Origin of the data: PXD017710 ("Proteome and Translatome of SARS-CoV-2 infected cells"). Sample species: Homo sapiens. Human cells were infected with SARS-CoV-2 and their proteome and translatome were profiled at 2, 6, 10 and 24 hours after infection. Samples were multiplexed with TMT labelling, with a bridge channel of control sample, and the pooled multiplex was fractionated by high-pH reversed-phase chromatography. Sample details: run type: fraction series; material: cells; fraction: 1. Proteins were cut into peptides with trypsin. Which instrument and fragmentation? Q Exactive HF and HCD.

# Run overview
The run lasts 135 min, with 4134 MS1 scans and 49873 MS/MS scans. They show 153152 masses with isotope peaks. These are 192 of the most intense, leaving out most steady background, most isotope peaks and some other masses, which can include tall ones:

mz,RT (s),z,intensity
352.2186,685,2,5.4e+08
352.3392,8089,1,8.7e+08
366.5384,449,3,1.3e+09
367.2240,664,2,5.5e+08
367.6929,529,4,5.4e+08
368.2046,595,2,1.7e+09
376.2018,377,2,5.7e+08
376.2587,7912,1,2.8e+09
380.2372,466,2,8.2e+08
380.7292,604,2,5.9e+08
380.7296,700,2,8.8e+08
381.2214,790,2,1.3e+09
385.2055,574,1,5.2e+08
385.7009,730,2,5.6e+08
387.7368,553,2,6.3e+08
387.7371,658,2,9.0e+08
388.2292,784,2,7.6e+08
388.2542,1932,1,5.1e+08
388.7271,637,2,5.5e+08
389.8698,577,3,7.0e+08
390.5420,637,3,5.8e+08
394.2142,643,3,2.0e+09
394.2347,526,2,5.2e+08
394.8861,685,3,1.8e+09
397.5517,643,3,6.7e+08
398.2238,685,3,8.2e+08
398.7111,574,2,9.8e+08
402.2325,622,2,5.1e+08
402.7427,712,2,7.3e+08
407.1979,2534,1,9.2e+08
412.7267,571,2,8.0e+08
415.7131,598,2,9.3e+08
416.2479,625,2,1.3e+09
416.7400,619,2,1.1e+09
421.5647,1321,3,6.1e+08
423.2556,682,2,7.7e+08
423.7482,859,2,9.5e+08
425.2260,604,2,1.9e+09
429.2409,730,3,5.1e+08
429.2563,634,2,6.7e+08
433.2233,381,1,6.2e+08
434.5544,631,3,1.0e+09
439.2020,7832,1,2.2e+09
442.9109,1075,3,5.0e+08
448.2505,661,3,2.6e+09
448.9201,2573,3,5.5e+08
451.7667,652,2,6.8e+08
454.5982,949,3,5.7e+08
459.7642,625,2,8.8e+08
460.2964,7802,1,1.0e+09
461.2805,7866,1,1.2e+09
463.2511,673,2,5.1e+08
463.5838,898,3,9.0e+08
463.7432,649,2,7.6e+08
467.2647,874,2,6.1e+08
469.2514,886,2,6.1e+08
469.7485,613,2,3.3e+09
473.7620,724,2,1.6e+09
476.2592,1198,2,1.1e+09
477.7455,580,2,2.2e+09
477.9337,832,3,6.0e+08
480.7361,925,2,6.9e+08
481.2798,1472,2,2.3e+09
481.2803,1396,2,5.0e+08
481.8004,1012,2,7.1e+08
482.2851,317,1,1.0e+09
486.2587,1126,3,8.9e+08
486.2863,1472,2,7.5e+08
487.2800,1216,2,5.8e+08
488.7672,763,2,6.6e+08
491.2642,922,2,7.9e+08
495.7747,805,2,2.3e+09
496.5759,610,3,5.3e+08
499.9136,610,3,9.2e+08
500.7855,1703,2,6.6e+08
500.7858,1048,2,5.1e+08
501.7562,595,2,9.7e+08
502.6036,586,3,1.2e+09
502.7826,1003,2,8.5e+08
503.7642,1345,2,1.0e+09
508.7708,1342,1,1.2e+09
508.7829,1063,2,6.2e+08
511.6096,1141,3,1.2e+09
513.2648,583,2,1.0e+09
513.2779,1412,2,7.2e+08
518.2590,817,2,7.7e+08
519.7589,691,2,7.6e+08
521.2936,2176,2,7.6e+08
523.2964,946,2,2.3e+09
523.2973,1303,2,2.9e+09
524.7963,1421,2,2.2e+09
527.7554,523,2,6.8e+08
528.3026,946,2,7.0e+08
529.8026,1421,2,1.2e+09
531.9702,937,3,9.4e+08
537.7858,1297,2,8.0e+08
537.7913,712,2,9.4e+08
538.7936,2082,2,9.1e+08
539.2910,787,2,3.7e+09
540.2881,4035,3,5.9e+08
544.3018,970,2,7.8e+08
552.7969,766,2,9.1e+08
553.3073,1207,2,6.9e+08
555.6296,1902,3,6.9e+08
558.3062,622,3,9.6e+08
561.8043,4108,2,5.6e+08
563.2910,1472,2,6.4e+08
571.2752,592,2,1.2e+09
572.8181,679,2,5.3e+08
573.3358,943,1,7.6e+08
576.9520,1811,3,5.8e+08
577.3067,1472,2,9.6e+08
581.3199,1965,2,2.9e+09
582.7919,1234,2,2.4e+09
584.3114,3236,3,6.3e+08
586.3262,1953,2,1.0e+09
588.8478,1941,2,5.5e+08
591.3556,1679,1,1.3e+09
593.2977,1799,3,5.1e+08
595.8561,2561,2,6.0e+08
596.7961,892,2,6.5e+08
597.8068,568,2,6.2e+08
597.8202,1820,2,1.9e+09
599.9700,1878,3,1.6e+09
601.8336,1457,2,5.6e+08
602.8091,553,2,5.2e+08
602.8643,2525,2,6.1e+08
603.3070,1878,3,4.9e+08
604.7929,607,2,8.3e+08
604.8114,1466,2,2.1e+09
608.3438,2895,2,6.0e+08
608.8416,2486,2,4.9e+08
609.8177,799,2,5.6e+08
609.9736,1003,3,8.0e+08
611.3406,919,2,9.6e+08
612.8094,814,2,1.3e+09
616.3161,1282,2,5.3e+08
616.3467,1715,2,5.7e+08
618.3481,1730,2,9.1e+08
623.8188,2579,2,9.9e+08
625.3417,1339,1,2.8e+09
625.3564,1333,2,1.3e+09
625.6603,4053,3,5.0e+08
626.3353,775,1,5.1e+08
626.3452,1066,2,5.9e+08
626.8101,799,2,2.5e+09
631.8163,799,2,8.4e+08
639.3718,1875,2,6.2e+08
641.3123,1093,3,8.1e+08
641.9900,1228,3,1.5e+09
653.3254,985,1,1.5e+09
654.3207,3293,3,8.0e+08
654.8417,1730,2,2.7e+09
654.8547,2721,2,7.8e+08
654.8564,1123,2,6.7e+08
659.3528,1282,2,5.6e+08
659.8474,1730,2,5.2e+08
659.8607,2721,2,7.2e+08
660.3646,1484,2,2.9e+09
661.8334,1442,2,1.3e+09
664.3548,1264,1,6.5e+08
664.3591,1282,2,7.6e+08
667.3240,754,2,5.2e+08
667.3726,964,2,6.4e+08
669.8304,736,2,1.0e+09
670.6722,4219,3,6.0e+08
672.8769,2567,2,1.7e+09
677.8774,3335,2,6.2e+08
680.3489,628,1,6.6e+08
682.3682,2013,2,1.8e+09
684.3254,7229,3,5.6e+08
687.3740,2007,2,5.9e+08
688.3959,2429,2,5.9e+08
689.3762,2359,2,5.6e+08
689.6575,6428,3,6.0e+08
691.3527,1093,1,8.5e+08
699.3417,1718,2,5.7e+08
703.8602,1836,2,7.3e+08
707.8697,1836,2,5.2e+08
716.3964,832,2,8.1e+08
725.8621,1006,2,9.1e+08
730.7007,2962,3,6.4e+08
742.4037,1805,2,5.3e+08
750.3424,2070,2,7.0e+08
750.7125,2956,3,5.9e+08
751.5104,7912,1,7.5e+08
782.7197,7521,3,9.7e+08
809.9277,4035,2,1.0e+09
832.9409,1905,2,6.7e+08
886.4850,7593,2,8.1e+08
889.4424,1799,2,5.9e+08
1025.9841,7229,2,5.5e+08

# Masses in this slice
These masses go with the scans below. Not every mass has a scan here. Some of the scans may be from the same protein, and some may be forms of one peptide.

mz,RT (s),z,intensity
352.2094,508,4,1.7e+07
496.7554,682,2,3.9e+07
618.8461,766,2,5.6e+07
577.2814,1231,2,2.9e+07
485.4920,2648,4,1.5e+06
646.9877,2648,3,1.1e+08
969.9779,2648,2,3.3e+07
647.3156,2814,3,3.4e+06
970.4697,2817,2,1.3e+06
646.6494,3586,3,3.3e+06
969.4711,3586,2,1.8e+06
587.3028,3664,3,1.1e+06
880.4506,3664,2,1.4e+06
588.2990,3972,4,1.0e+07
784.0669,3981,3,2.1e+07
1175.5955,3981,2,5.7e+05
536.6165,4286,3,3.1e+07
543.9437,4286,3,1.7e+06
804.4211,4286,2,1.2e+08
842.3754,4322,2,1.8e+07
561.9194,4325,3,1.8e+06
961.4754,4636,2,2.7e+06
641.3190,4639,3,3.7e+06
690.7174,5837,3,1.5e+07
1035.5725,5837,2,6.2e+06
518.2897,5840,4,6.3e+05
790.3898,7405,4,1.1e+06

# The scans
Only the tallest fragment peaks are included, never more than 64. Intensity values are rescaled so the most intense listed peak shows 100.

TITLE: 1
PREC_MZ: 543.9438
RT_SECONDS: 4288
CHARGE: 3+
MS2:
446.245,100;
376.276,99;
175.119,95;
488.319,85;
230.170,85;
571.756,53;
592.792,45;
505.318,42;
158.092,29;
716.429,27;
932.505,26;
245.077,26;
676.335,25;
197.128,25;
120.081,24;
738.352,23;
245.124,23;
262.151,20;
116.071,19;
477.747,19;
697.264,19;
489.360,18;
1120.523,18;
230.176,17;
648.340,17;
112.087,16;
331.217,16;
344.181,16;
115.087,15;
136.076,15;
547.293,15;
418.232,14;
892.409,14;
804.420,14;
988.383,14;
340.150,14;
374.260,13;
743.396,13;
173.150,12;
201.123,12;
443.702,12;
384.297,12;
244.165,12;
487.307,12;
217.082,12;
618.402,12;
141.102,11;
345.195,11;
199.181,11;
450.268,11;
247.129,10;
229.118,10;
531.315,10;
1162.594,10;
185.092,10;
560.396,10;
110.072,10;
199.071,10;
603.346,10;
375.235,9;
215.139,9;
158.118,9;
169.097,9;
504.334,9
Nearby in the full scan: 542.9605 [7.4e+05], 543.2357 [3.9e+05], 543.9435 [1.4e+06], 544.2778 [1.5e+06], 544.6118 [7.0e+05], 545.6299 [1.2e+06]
Match: (tmt)-TDTESELDLISR with a sodium ion in place of a proton (+21.982 Da); the site is not settled, probability 90%
Protein: C-1-tetrahydrofolate synthase, cytoplasmic (MTHFD1, P11586)
Fragment annotation: 446.245 = b2 | 175.119 = y1 | 488.319 = y4 | 230.170 = whole tag | 592.792 = y10^2+ | 158.092 = y1-17 | 716.429 = y6 | 676.335 = b4 | 245.124 = y2-17 | 262.151 = y2 | 477.747 = y8^2+ | 648.340 = a4 | 112.087 = imm(R-17) | 331.217 = b1 | 547.293 = b3 | 603.346 = y5 | 375.235 = y3

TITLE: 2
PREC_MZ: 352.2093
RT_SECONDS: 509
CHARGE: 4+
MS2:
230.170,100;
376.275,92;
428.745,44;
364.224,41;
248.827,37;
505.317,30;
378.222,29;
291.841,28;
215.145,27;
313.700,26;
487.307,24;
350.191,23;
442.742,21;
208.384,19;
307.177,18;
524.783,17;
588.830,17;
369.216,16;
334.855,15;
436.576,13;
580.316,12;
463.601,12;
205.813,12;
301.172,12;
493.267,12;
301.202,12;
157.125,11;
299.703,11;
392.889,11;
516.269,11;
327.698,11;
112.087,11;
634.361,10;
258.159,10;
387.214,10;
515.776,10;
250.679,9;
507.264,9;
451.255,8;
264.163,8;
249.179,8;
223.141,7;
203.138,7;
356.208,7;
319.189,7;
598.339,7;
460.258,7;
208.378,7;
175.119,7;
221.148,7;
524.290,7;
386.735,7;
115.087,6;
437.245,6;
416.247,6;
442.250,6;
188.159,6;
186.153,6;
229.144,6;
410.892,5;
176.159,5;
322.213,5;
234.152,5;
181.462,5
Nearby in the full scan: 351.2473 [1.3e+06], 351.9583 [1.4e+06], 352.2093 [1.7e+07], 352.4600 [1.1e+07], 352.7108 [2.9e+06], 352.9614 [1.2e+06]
Match: (tmt)-RRETEEK(tmt), probability 50%; alternatively other, probability 50%
Fragment annotation: 230.170 = whole tag | 376.275 = y1 | 505.317 = y2 | 378.222 = b4-17^2+ | 487.307 = y2-18 | 442.742 = b5-17^2+ | 301.172 = b5^3+ | 327.698 = b3-17^2+ | 112.087 = imm(R-17) | 634.361 = y3 | 258.159 = b4^3+ | 515.776 = b6^2+ | 507.264 = b6-17^2+ | 451.255 = b5^2+ | 386.735 = b4^2+ | 442.250 = b5-18^2+ | 181.462 = b2^3+

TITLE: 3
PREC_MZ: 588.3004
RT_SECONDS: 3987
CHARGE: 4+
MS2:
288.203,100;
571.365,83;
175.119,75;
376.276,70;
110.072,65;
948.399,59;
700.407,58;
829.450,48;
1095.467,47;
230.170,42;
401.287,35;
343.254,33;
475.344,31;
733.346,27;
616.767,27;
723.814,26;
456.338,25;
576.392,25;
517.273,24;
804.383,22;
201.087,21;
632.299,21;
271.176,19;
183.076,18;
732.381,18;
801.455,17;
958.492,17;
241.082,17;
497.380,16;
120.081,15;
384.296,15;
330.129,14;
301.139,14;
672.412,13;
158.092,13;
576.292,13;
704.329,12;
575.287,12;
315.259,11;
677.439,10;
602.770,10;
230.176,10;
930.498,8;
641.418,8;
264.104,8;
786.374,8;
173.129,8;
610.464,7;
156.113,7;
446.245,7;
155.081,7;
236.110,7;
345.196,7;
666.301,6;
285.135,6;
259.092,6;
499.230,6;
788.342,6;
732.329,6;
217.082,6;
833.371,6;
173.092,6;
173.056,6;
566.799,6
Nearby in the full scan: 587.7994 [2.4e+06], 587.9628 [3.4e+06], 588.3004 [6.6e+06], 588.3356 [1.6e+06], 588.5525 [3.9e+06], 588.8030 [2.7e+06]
Match: (tmt)-DTEEEDFHVDQVTTVK(tmt), probability 99%
Protein: Alpha-1-antitrypsin (SERPINA1, P01009)
Fragment annotation: 376.276 = y1 | 110.072 = imm(H) | 948.399 = b6 | 1095.467 = b7 | 230.170 = whole tag | 475.344 = y2 | 616.767 = b8^2+ | 723.814 = b10^2+ | 576.392 = y3 | 120.081 = imm(F) | 704.329 = b4 | 575.287 = b3 | 677.439 = y4 | 446.245 = b2 | 345.196 = b1 | 666.301 = b9^2+ | 499.230 = int(DFHV) | 833.371 = b5
Probable co-eluting peptide: (tmt)-LLDEEEATDNDLR [z=3] - 175.119 = y1 | 288.203 = y2 | 456.338 = b2 | 517.273 = y4 | 571.365 = b3 | 632.299 = y5 | 700.407 = b4 | 733.346 = y6 | 804.383 = y7 | 829.450 = b5 | 958.492 = b6

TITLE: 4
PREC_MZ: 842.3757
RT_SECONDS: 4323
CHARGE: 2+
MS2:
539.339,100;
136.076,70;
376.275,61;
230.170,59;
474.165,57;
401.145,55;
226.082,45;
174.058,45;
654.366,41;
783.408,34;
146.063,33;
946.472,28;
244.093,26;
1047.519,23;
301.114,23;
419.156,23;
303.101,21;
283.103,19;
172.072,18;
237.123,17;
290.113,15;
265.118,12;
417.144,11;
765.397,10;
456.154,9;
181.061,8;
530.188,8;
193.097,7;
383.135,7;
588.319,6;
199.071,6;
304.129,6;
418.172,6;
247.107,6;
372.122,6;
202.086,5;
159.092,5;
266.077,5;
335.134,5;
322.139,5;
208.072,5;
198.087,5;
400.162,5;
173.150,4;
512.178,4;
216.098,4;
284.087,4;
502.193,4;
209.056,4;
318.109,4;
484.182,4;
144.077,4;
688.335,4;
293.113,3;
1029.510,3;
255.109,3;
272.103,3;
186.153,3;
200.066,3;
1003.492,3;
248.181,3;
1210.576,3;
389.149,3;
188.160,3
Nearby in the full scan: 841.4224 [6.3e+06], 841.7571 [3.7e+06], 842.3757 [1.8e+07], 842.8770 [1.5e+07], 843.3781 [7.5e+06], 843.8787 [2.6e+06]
Match: (ac)-MENGYTYEDYK(tmt), probability 99%
Protein: Purine nucleoside phosphorylase (PNP, P00491)
Fragment annotation: 539.339 = y2 | 136.076 = imm(Y) | 376.275 = y1 | 230.170 = whole tag | 474.165 = b4 | 226.082 = int(EN-18) | 174.058 = b1 | 654.366 = y3 | 783.408 = y4 | 146.063 = a1 | 946.472 = y5 | 244.093 = int(EN) | 1047.519 = y6 | 301.114 = int(ENG) | 303.101 = b2 | 283.103 = int(ENG-18) | 172.072 = int(NG) | 237.123 = int(YT-28) | 265.118 = int(YT) | 417.144 = b3 | 765.397 = y4-18 | 456.154 = b4-18 | 304.129 = int(GYT-18) | 247.107 = int(YT-18) | 335.134 = int(NGY) | 322.139 = int(GYT) | 216.098 = int(EN-28) | 144.077 = int(NG-28) | 293.113 = int(YE) | 1029.510 = y6-18 | 1210.576 = y7 | 389.149 = a3

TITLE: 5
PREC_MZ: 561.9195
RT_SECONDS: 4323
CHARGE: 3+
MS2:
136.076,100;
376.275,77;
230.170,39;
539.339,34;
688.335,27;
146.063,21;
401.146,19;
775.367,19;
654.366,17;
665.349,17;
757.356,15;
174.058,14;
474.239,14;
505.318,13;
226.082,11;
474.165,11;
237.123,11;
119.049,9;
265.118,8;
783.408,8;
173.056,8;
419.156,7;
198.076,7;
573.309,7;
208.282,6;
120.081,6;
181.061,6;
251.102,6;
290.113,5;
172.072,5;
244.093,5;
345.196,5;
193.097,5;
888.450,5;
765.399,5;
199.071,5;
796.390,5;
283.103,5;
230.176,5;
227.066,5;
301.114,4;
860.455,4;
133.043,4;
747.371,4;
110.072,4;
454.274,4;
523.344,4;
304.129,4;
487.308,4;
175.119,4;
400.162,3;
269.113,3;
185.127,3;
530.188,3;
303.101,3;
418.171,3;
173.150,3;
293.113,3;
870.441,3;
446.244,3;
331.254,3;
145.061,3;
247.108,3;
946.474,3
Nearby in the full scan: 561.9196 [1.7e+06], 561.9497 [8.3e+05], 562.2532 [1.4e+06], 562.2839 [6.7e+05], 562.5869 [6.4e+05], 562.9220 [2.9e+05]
The same neutral mass as scan 4, at another charge and at about the same time. Recurring here: that scan's b1, b2, b4, y1, y2, y3, y4 and y5.
Match: (ac)-MENGYTYEDYK(tmt), probability 99%
Protein: Purine nucleoside phosphorylase (PNP, P00491)
Fragment annotation: 136.076 = imm(Y) | 376.275 = y1 | 230.170 = whole tag | 539.339 = y2 | 146.063 = a1 | 654.366 = y3 | 174.058 = b1 | 226.082 = int(EN-18) | 474.165 = b4 | 237.123 = int(YT-28) | 265.118 = int(YT) | 783.408 = y4 | 172.072 = int(NG) | 244.093 = int(EN) | 765.399 = y4-18 | 283.103 = int(ENG-18) | 301.114 = int(ENG) | 303.101 = b2 | 293.113 = int(YE) | 247.108 = int(YT-18) | 946.474 = y5

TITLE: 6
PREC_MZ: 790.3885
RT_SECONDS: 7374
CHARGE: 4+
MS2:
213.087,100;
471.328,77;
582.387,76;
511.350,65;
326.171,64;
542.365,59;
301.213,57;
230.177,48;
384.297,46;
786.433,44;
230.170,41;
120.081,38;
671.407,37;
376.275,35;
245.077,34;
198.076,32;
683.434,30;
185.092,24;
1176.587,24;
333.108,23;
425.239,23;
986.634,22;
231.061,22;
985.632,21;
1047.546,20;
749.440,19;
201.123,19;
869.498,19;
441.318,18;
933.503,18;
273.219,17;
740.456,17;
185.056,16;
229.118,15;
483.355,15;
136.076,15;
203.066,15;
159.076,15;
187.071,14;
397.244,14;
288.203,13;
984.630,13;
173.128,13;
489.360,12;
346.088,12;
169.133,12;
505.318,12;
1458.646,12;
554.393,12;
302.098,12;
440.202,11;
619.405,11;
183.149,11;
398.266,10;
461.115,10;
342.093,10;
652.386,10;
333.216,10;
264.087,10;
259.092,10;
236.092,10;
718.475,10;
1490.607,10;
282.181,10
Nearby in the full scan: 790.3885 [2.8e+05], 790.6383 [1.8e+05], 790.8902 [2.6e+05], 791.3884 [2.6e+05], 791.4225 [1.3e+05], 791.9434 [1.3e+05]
Match: unknown

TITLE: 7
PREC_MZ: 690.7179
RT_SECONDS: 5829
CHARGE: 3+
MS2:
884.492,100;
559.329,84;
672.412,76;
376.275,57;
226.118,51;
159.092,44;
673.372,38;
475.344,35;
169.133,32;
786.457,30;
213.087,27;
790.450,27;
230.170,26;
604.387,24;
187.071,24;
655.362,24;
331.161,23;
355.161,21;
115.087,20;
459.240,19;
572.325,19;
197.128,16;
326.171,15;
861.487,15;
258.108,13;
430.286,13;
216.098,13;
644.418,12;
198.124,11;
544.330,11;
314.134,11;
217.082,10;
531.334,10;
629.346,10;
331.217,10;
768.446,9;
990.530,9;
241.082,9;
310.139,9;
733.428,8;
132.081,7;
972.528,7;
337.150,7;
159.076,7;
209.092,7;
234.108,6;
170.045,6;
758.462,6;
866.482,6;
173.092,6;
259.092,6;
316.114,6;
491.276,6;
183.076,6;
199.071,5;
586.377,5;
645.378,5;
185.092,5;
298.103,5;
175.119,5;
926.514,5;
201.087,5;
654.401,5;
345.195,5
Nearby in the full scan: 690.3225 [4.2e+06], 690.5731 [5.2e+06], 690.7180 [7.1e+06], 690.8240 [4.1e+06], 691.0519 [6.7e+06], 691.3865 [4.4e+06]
Match: (tmt)-TVEIPDPVEAGEEVK(tmt), probability 99%
Protein: Protein-glutamine gamma-glutamyltransferase 2 (TGM2, P21980)
Fragment annotation: 884.492 = b6 | 559.329 = b3 | 672.412 = b4 | 376.275 = y1 | 475.344 = y2 | 169.133 = int(PV-28) | 213.087 = int(PD) | 790.450 = y5 | 230.170 = whole tag | 604.387 = y3 | 187.071 = int(GE) | 197.128 = int(PV) | 326.171 = int(IPD) | 861.487 = y6 | 258.108 = int(EAG) | 430.286 = b2 | 644.418 = a4 | 531.334 = a3 | 331.217 = b1 | 990.530 = y7 | 241.082 = int(EE-18) | 310.139 = int(PDP) | 733.428 = y4 | 972.528 = y7-18 | 159.076 = int(GE-28) | 866.482 = b6-18 | 173.092 = int(EA-28) | 259.092 = int(EE) | 316.114 = int(GEE) | 183.076 = int(EA-18) | 586.377 = y3-18 | 185.092 = int(PD-28) | 298.103 = int(GEE-18) | 201.087 = int(EA) | 654.401 = b4-18

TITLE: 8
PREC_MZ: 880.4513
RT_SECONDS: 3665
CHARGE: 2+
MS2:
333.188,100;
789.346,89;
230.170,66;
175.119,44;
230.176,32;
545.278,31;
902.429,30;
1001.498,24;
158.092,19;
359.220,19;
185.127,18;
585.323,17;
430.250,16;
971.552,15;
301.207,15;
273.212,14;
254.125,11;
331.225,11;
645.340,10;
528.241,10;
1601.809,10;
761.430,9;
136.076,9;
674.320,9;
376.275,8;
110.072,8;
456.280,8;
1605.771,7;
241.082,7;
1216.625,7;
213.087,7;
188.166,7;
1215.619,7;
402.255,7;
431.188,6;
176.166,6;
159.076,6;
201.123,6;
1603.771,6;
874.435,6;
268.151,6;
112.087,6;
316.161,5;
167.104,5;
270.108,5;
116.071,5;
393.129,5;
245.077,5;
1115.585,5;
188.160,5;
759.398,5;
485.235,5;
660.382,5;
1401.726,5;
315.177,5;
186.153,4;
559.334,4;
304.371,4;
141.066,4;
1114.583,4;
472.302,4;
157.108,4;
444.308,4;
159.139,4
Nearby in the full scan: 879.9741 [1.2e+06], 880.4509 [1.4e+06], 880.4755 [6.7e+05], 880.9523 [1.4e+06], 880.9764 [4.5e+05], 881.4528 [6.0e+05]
Match: (tmt)-AEDEDIVLTPDGTR, probability 99%
Protein: Partitioning defective 3 homolog (PARD3, Q8TEW0)
Fragment annotation: 333.188 = y3 | 789.346 = b5 | 230.170 = whole tag | 175.119 = y1 | 545.278 = b3 | 902.429 = b6 | 1001.498 = b7 | 158.092 = y1-17 | 430.250 = b2 | 971.552 = y9 | 301.207 = b1 | 273.212 = a1 | 528.241 = y5-17 | 674.320 = b4 | 1216.625 = b9 13C | 213.087 = int(PD) | 1215.619 = b9 | 402.255 = a2 | 431.188 = y4-17 | 159.076 = int(GT) | 874.435 = a6 | 112.087 = imm(R-17) | 316.161 = y3-17 | 270.108 = int(PDG) | 245.077 = int(ED) | 1115.585 = b8 13C | 759.398 = y7 | 315.177 = y3-18 | 141.066 = int(GT-18) | 1114.583 = b8 | 157.108 = y1-18

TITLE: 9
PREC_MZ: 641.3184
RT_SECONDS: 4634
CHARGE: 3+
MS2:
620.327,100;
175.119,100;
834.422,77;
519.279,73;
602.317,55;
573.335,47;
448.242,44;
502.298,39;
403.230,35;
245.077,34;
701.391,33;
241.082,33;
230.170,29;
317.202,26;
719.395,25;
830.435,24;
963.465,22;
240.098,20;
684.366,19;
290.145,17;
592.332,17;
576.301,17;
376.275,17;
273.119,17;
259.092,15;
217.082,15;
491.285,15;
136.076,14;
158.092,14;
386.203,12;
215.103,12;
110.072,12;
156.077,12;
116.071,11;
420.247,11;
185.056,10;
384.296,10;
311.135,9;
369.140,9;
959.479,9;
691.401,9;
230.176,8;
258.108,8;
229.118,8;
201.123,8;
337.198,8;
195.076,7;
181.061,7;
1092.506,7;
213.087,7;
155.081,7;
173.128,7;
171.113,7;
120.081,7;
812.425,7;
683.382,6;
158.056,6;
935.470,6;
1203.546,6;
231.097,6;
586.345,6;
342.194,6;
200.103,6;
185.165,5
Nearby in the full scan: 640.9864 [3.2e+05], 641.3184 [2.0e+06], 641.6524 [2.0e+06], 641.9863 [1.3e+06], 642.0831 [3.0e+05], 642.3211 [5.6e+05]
Match: (tmt)-SMATVDEEEQAVLDR, probability 99%
Protein: NudC domain-containing protein 3 (NUDCD3, Q8IVD9)
Fragment annotation: 620.327 = b4 | 175.119 = y1 | 834.422 = b6 | 519.279 = b3 | 602.317 = b4-18 | 573.335 = y5 | 448.242 = b2 | 502.298 = y4 | 403.230 = y3 | 245.077 = int(DE) | 701.391 = y6 | 241.082 = int(EE-18) | 230.170 = whole tag | 317.202 = b1 | 719.395 = b5 | 830.435 = y7 | 963.465 = b7 | 240.098 = int(EQ-18) | 684.366 = y6-17 | 290.145 = y2 | 592.332 = a4 | 273.119 = y2-17 | 259.092 = int(EE) | 217.082 = int(DE-28) | 491.285 = a3 | 158.092 = y1-17 | 386.203 = y3-17 | 215.103 = int(VD) | 420.247 = a2 | 959.479 = y8 | 691.401 = a5 | 258.108 = int(EQ) | 229.118 = int(LD) | 201.123 = int(TV) | 1092.506 = b8 | 173.128 = int(TV-28) | 171.113 = int(AV) | 812.425 = y7-18 | 683.382 = y6-18 | 935.470 = a7 | 1203.546 = y10 | 231.097 = int(EE-28) | 342.194 = y6-18^2+ | 200.103 = int(QA)

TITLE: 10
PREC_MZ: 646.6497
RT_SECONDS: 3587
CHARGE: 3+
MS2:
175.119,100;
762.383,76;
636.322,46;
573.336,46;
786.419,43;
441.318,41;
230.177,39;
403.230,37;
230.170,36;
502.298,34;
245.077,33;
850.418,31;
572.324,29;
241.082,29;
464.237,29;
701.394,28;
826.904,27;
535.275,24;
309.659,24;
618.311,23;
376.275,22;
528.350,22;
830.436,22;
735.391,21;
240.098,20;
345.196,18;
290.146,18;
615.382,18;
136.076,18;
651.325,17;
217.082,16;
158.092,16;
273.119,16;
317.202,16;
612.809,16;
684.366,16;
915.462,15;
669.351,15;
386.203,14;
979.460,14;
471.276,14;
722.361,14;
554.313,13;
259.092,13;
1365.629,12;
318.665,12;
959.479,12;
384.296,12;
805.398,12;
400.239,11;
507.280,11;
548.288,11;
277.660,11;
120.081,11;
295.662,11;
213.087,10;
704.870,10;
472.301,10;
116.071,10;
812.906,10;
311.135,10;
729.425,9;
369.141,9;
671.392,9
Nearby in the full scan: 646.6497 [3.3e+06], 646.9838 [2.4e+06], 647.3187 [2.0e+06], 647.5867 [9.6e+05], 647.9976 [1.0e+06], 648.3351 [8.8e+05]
Compared with scan 9, the neutral mass is about 15.99 Da heavier. Shared peaks include scan 9's y1, y2, y3, y4, y5, y6, y7 and y8. Moved by the same mass: that scan's b2 to 464.237, b3 to 535.275, b4 to 636.322, b5 to 735.391, b6 to 850.418.
Match: (tmt)-SM(ox)ATVDEEEQAVLDR, probability 99%
Protein: NudC domain-containing protein 3 (NUDCD3, Q8IVD9)
Fragment annotation: 175.119 = y1 | 636.322 = b4 | 573.336 = y5 | 786.419 = b6-64 | 403.230 = y3 | 230.170 = whole tag | 502.298 = y4 | 245.077 = int(DE) | 850.418 = b6 | 572.324 = b4-64 | 241.082 = int(EE-18) | 464.237 = b2 | 701.394 = y6 | 535.275 = b3 | 618.311 = b4-18 | 830.436 = y7 | 735.391 = b5 | 290.146 = y2 | 217.082 = int(DE-28) | 158.092 = y1-17 | 273.119 = y2-17 | 317.202 = b1 | 684.366 = y6-17 | 915.462 = b7-64 | 386.203 = y3-17 | 979.460 = b7 | 471.276 = b3-64 | 259.092 = int(EE) | 959.479 = y8 | 400.239 = b2-64 | 507.280 = a3 | 671.392 = b5-64

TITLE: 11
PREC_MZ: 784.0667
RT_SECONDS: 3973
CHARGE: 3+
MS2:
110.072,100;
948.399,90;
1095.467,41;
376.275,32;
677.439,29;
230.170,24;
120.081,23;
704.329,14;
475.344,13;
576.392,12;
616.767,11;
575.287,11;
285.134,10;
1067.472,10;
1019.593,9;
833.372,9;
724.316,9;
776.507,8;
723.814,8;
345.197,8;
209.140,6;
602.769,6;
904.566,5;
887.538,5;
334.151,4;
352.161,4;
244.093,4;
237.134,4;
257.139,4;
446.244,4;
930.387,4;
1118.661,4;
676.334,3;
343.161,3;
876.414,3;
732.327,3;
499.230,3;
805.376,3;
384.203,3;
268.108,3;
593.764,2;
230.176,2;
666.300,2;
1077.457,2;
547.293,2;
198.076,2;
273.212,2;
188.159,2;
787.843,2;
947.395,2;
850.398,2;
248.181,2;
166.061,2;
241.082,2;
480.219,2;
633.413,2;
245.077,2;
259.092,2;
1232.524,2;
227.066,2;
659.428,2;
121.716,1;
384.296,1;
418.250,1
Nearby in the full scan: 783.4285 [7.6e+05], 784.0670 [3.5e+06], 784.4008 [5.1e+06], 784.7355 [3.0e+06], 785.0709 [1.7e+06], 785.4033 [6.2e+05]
The same neutral mass as scan 3, at another charge and at about the same time. Recurring here: scan 3's b7, b8^2+, b9^2+, b10^2+, y1, y2, y3 and y4.
Match: (tmt)-DTEEEDFHVDQVTTVK(tmt), probability 99%
Protein: Alpha-1-antitrypsin (SERPINA1, P01009)
Fragment annotation: 110.072 = imm(H) | 948.399 = b6 | 1095.467 = b7 | 376.275 = y1 | 677.439 = y4 | 230.170 = whole tag | 120.081 = imm(F) | 704.329 = b4 | 475.344 = y2 | 576.392 = y3 | 616.767 = b8^2+ | 575.287 = b3 | 285.134 = int(FH) | 1067.472 = a7 | 1019.593 = y7 | 833.372 = b5 | 724.316 = b10^2+ 13C | 776.507 = y5 | 723.814 = b10^2+ | 345.197 = b1 | 209.140 = int(HV-28) | 904.566 = y6 | 887.538 = y6-17 | 352.161 = int(HVD) | 244.093 = int(DQ) | 237.134 = int(HV) | 257.139 = int(FH-28) | 446.244 = b2 | 930.387 = b6-18 | 1118.661 = y8 | 676.334 = a4 | 343.161 = int(VDQ) | 499.230 = int(DFHV) | 805.376 = a5 | 384.203 = int(FHV) | 666.300 = b9^2+ | 1077.457 = b7-18 | 547.293 = a3 | 787.843 = b11^2+ | 241.082 = int(EE-18) | 480.219 = int(HVDQ) | 245.077 = int(ED) | 259.092 = int(EE) | 1232.524 = b8 | 227.066 = int(ED-18) | 659.428 = y4-18 | 418.250 = a2

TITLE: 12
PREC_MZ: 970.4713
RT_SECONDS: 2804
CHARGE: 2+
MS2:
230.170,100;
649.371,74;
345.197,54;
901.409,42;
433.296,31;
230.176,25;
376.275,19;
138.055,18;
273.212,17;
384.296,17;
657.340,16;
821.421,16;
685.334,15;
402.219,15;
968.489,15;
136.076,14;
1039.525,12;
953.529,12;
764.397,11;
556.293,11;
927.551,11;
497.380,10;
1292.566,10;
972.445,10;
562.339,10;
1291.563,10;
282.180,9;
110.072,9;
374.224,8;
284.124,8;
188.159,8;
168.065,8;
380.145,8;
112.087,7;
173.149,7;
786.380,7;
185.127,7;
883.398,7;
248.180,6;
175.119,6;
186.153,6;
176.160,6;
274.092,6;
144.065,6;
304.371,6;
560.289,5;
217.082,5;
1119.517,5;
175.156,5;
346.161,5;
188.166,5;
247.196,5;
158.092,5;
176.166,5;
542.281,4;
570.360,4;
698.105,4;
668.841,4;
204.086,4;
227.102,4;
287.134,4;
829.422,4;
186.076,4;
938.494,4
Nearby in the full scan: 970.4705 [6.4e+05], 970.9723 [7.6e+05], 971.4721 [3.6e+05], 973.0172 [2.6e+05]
Match: (tmt)-DGPGETDAFGN(deam)SEGK(tmt), probability 99%
Protein: Glutaminase kidney isoform, mitochondrial (GLS, O94925)
Fragment annotation: 230.170 = whole tag | 649.371 = y4 | 345.197 = b1 | 901.409 = b7 | 433.296 = y2 | 376.275 = y1 | 657.340 = a5 | 821.421 = y6 | 685.334 = b5 | 402.219 = b2 | 968.489 = y7 | 1039.525 = y8 | 764.397 = y5 | 556.293 = b4 | 1292.566 = b11 13C | 972.445 = b8 | 562.339 = y3 | 1291.563 = b11 | 374.224 = a2 | 284.124 = int(PGE) | 786.380 = b6 | 883.398 = b7-18 | 217.082 = int(TD) | 1119.517 = b9

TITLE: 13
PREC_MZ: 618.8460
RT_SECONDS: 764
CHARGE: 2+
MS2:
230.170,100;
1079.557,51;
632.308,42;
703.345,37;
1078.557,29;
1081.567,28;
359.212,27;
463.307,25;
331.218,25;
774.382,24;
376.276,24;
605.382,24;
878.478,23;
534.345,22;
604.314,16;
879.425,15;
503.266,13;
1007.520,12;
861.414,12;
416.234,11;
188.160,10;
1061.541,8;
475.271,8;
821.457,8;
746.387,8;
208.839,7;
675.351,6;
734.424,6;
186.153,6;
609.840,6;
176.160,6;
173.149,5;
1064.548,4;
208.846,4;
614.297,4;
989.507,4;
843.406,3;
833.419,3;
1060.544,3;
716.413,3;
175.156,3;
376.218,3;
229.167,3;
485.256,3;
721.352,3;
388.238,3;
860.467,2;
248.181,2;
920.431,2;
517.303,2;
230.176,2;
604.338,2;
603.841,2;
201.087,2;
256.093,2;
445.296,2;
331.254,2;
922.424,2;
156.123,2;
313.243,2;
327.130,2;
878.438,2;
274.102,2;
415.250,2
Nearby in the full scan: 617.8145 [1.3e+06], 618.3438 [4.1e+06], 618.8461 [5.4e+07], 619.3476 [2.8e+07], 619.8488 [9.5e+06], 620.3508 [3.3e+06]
Match: (tmt)-EGSEAASK(tmt), probability 99%
Protein: Unconventional myosin-Ib (MYO1B, O43795)
Fragment annotation: 230.170 = whole tag | 632.308 = b4 | 703.345 = b5 | 359.212 = b1 | 463.307 = y2 | 331.218 = a1 | 774.382 = b6 | 376.276 = y1 | 605.382 = y4 | 878.478 = y7 | 534.345 = y3 | 604.314 = a4 | 503.266 = b3 | 861.414 = b7 | 416.234 = b2 | 475.271 = a3 | 821.457 = y6 | 746.387 = a6 | 675.351 = a5 | 734.424 = y5 | 609.840 = p-18^2+ | 614.297 = b4-18 | 843.406 = b7-18 | 833.419 = a7 | 716.413 = y5-18 | 485.256 = b3-18 | 388.238 = a2 | 860.467 = y7-18 | 201.087 = int(EA) | 256.093 = int(GSE-18) | 445.296 = y2-18 | 274.102 = int(GSE)

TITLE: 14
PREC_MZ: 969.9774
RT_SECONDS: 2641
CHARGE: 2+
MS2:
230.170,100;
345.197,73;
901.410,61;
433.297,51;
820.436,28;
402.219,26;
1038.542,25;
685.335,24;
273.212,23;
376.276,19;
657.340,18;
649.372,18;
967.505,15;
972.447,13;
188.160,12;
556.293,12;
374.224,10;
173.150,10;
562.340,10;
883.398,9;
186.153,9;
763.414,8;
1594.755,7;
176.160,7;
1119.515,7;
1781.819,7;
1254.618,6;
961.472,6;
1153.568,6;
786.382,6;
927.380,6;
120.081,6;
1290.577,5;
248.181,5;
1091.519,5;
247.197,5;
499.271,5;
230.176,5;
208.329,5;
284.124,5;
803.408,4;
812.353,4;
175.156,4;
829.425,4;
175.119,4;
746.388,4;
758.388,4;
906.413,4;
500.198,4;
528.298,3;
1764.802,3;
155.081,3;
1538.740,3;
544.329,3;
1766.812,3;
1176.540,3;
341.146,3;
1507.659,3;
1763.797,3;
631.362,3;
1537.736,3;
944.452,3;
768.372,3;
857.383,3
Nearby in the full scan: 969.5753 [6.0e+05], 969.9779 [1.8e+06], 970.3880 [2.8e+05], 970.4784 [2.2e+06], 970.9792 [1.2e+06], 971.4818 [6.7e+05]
Against scan 12, the neutral mass is about 0.99 Da lighter. Recurring here: scan 12's b6, b7, b8, b9, y1, y2, y3 and y4. Moved by the same mass: that scan's b11 to 1290.577, y5 to 763.414, y6 to 820.436, y7 to 967.505, y8 to 1038.542.
Match: (tmt)-DGPGETDAFGNSEGK(tmt), probability 99%
Protein: Glutaminase kidney isoform, mitochondrial (GLS, O94925)
Fragment annotation: 230.170 = whole tag | 345.197 = b1 | 901.410 = b7 | 433.297 = y2 | 820.436 = y6 | 402.219 = b2 | 1038.542 = y8 | 685.335 = b5 | 376.276 = y1 | 657.340 = a5 | 649.372 = y4 | 967.505 = y7 | 972.447 = b8 | 556.293 = b4 | 374.224 = a2 | 562.340 = y3 | 883.398 = b7-18 | 763.414 = y5 | 1594.755 = y14 | 1119.515 = b9 | 1254.618 = y10 | 1153.568 = y9 | 786.382 = b6 | 120.081 = imm(F) | 1290.577 = b11 | 1091.519 = a9 | 499.271 = b3 | 284.124 = int(PGE) | 803.408 = y6-17 | 746.388 = y5-17 | 758.388 = a6 | 500.198 = int(PGETD) | 528.298 = a4 | 155.081 = int(GP) | 1538.740 = y13 13C | 544.329 = y3-18 | 1176.540 = b10 | 341.146 = int(GPGE) | 631.362 = y4-18 | 1537.736 = y13 | 944.452 = a8 | 768.372 = b6-18

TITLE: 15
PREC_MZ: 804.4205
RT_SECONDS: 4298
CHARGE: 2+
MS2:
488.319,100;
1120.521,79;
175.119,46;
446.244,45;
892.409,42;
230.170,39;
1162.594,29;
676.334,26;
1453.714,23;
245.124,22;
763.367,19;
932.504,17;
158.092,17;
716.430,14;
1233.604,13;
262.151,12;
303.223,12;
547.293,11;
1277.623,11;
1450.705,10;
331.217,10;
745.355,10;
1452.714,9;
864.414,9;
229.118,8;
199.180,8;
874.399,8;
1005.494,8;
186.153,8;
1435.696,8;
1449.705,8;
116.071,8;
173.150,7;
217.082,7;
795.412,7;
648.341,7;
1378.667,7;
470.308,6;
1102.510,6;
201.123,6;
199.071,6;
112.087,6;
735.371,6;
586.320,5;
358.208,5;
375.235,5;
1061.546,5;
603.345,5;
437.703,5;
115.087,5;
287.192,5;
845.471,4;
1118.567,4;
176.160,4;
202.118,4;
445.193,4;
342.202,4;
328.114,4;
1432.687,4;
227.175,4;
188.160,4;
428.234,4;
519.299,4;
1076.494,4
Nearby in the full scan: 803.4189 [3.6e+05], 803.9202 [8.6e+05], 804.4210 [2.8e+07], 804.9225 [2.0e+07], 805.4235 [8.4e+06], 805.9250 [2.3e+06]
Against scan 1, the neutral mass is about 21.98 Da lighter. The peaks in common include scan 1's b3, b4, y1, y2, y3, y4, y5 and y6.
Match: (tmt)-TDTESELDLISR, probability 99%
Protein: C-1-tetrahydrofolate synthase, cytoplasmic (MTHFD1, P11586)
Fragment annotation: 488.319 = y4 | 1120.521 = b8 | 175.119 = y1 | 446.244 = b2 | 892.409 = b6 | 230.170 = whole tag | 1162.594 = y10 | 676.334 = b4 | 245.124 = y2-17 | 763.367 = b5 | 932.504 = y8 | 158.092 = y1-17 | 716.430 = y6 | 1233.604 = b9 | 262.151 = y2 | 303.223 = a1 | 547.293 = b3 | 1277.623 = y11 | 331.217 = b1 | 745.355 = b5-18 | 864.414 = a6 | 229.118 = int(LD) | 199.180 = int(LI-28) | 874.399 = b6-18 | 1005.494 = b7 | 217.082 = int(DT) | 795.412 = p-18^2+ | 648.341 = a4 | 470.308 = y4-18 | 1102.510 = b8-18 | 201.123 = int(IS) | 199.071 = int(DT-18) | 112.087 = imm(R-17) | 735.371 = a5 | 586.320 = y5-17 | 358.208 = y3-17 | 375.235 = y3 | 1061.546 = y9 | 603.345 = y5 | 845.471 = y7 | 445.193 = int(SELD) | 342.202 = int(LDL) | 227.175 = int(LI) | 428.234 = b2-18 | 519.299 = a3

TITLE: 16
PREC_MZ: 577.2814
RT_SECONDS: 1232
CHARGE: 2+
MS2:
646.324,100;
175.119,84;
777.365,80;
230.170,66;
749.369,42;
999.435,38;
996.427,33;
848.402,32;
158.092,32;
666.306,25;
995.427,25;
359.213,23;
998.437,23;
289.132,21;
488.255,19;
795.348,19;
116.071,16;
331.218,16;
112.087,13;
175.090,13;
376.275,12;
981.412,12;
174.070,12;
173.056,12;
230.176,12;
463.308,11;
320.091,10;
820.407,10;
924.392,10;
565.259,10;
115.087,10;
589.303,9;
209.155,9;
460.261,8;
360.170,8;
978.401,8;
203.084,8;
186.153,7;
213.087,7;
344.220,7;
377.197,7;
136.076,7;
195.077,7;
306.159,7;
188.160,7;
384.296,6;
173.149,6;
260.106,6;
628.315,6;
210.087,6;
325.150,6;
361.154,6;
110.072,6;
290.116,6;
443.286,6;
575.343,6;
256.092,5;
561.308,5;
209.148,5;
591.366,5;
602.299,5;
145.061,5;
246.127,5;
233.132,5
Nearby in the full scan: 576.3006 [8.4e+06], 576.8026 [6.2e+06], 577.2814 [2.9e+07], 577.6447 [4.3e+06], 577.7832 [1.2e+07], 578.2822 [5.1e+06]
Match: (tmt)-EETGMAMR, probability 99%
Protein: Protein-glutamine gamma-glutamyltransferase 2 (TGM2, P21980)
Fragment annotation: 646.324 = b4 | 175.119 = y1 | 777.365 = b5 | 230.170 = whole tag | 749.369 = a5 | 848.402 = b6 | 158.092 = y1-17 | 666.306 = y6 | 359.213 = b1 | 289.132 = y2-17 | 488.255 = b2 | 795.348 = y7 | 331.218 = a1 | 112.087 = imm(R-17) | 175.090 = int(MA-28) | 820.407 = a6 | 565.259 = y5 | 589.303 = b3 | 460.261 = a2 | 360.170 = y3-17 | 203.084 = int(MA) | 377.197 = y3 | 306.159 = y2 | 260.106 = int(GMA) | 628.315 = b4-18 | 361.154 = int(TGMA) | 290.116 = int(TGM) | 561.308 = a3

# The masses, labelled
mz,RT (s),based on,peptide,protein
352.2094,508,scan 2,(tmt)-RRETEEK(tmt) (uncertain),-
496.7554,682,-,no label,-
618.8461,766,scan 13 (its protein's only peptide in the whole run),(tmt)-EGSEAASK(tmt),MYO1B (rests on one peptide)
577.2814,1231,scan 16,(tmt)-EETGMAMR,TGM2
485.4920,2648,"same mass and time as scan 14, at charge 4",(tmt)-DGPGETDAFGNSEGK(tmt),GLS
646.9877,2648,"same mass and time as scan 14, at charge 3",(tmt)-DGPGETDAFGNSEGK(tmt),GLS
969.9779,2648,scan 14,(tmt)-DGPGETDAFGNSEGK(tmt),GLS
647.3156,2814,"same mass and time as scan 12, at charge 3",(tmt)-DGPGETDAFGN(deam)SEGK(tmt),GLS
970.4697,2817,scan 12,(tmt)-DGPGETDAFGN(deam)SEGK(tmt),GLS
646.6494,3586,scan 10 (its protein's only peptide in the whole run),(tmt)-SM(ox)ATVDEEEQAVLDR,NUDCD3 (rests on one peptide)
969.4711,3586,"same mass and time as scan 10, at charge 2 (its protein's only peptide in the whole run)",(tmt)-SM(ox)ATVDEEEQAVLDR,NUDCD3 (rests on one peptide)
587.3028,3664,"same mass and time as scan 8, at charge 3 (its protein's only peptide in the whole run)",(tmt)-AEDEDIVLTPDGTR,PARD3 (rests on one peptide)
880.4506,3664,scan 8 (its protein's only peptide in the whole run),(tmt)-AEDEDIVLTPDGTR,PARD3 (rests on one peptide)
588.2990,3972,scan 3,(tmt)-DTEEEDFHVDQVTTVK(tmt),SERPINA1
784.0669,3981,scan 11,(tmt)-DTEEEDFHVDQVTTVK(tmt),SERPINA1
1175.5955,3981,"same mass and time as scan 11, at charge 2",(tmt)-DTEEEDFHVDQVTTVK(tmt),SERPINA1
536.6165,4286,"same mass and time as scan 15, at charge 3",(tmt)-TDTESELDLISR,MTHFD1
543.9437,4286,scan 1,(tmt)-TDTESELDLISR with a sodium ion in place of a proton (+21.982 Da) (unlocalised),MTHFD1
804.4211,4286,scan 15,(tmt)-TDTESELDLISR,MTHFD1
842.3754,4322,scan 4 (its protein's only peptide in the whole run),(ac)-MENGYTYEDYK(tmt),PNP (rests on one peptide)
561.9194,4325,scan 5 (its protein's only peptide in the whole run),(ac)-MENGYTYEDYK(tmt),PNP (rests on one peptide)
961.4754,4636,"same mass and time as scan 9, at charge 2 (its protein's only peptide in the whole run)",(tmt)-SMATVDEEEQAVLDR,NUDCD3 (rests on one peptide)
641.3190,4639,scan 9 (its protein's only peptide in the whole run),(tmt)-SMATVDEEEQAVLDR,NUDCD3 (rests on one peptide)
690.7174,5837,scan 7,(tmt)-TVEIPDPVEAGEEVK(tmt),TGM2
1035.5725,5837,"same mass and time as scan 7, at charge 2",(tmt)-TVEIPDPVEAGEEVK(tmt),TGM2
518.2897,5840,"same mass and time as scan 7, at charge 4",(tmt)-TVEIPDPVEAGEEVK(tmt),TGM2
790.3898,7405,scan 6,no label,-

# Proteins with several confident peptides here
- Scans 7 and 16: 2 peptides of Protein-glutamine gamma-glutamyltransferase 2 (TGM2, P21980). These scans cover residues 469-476 and 635-649 of its 687 residues.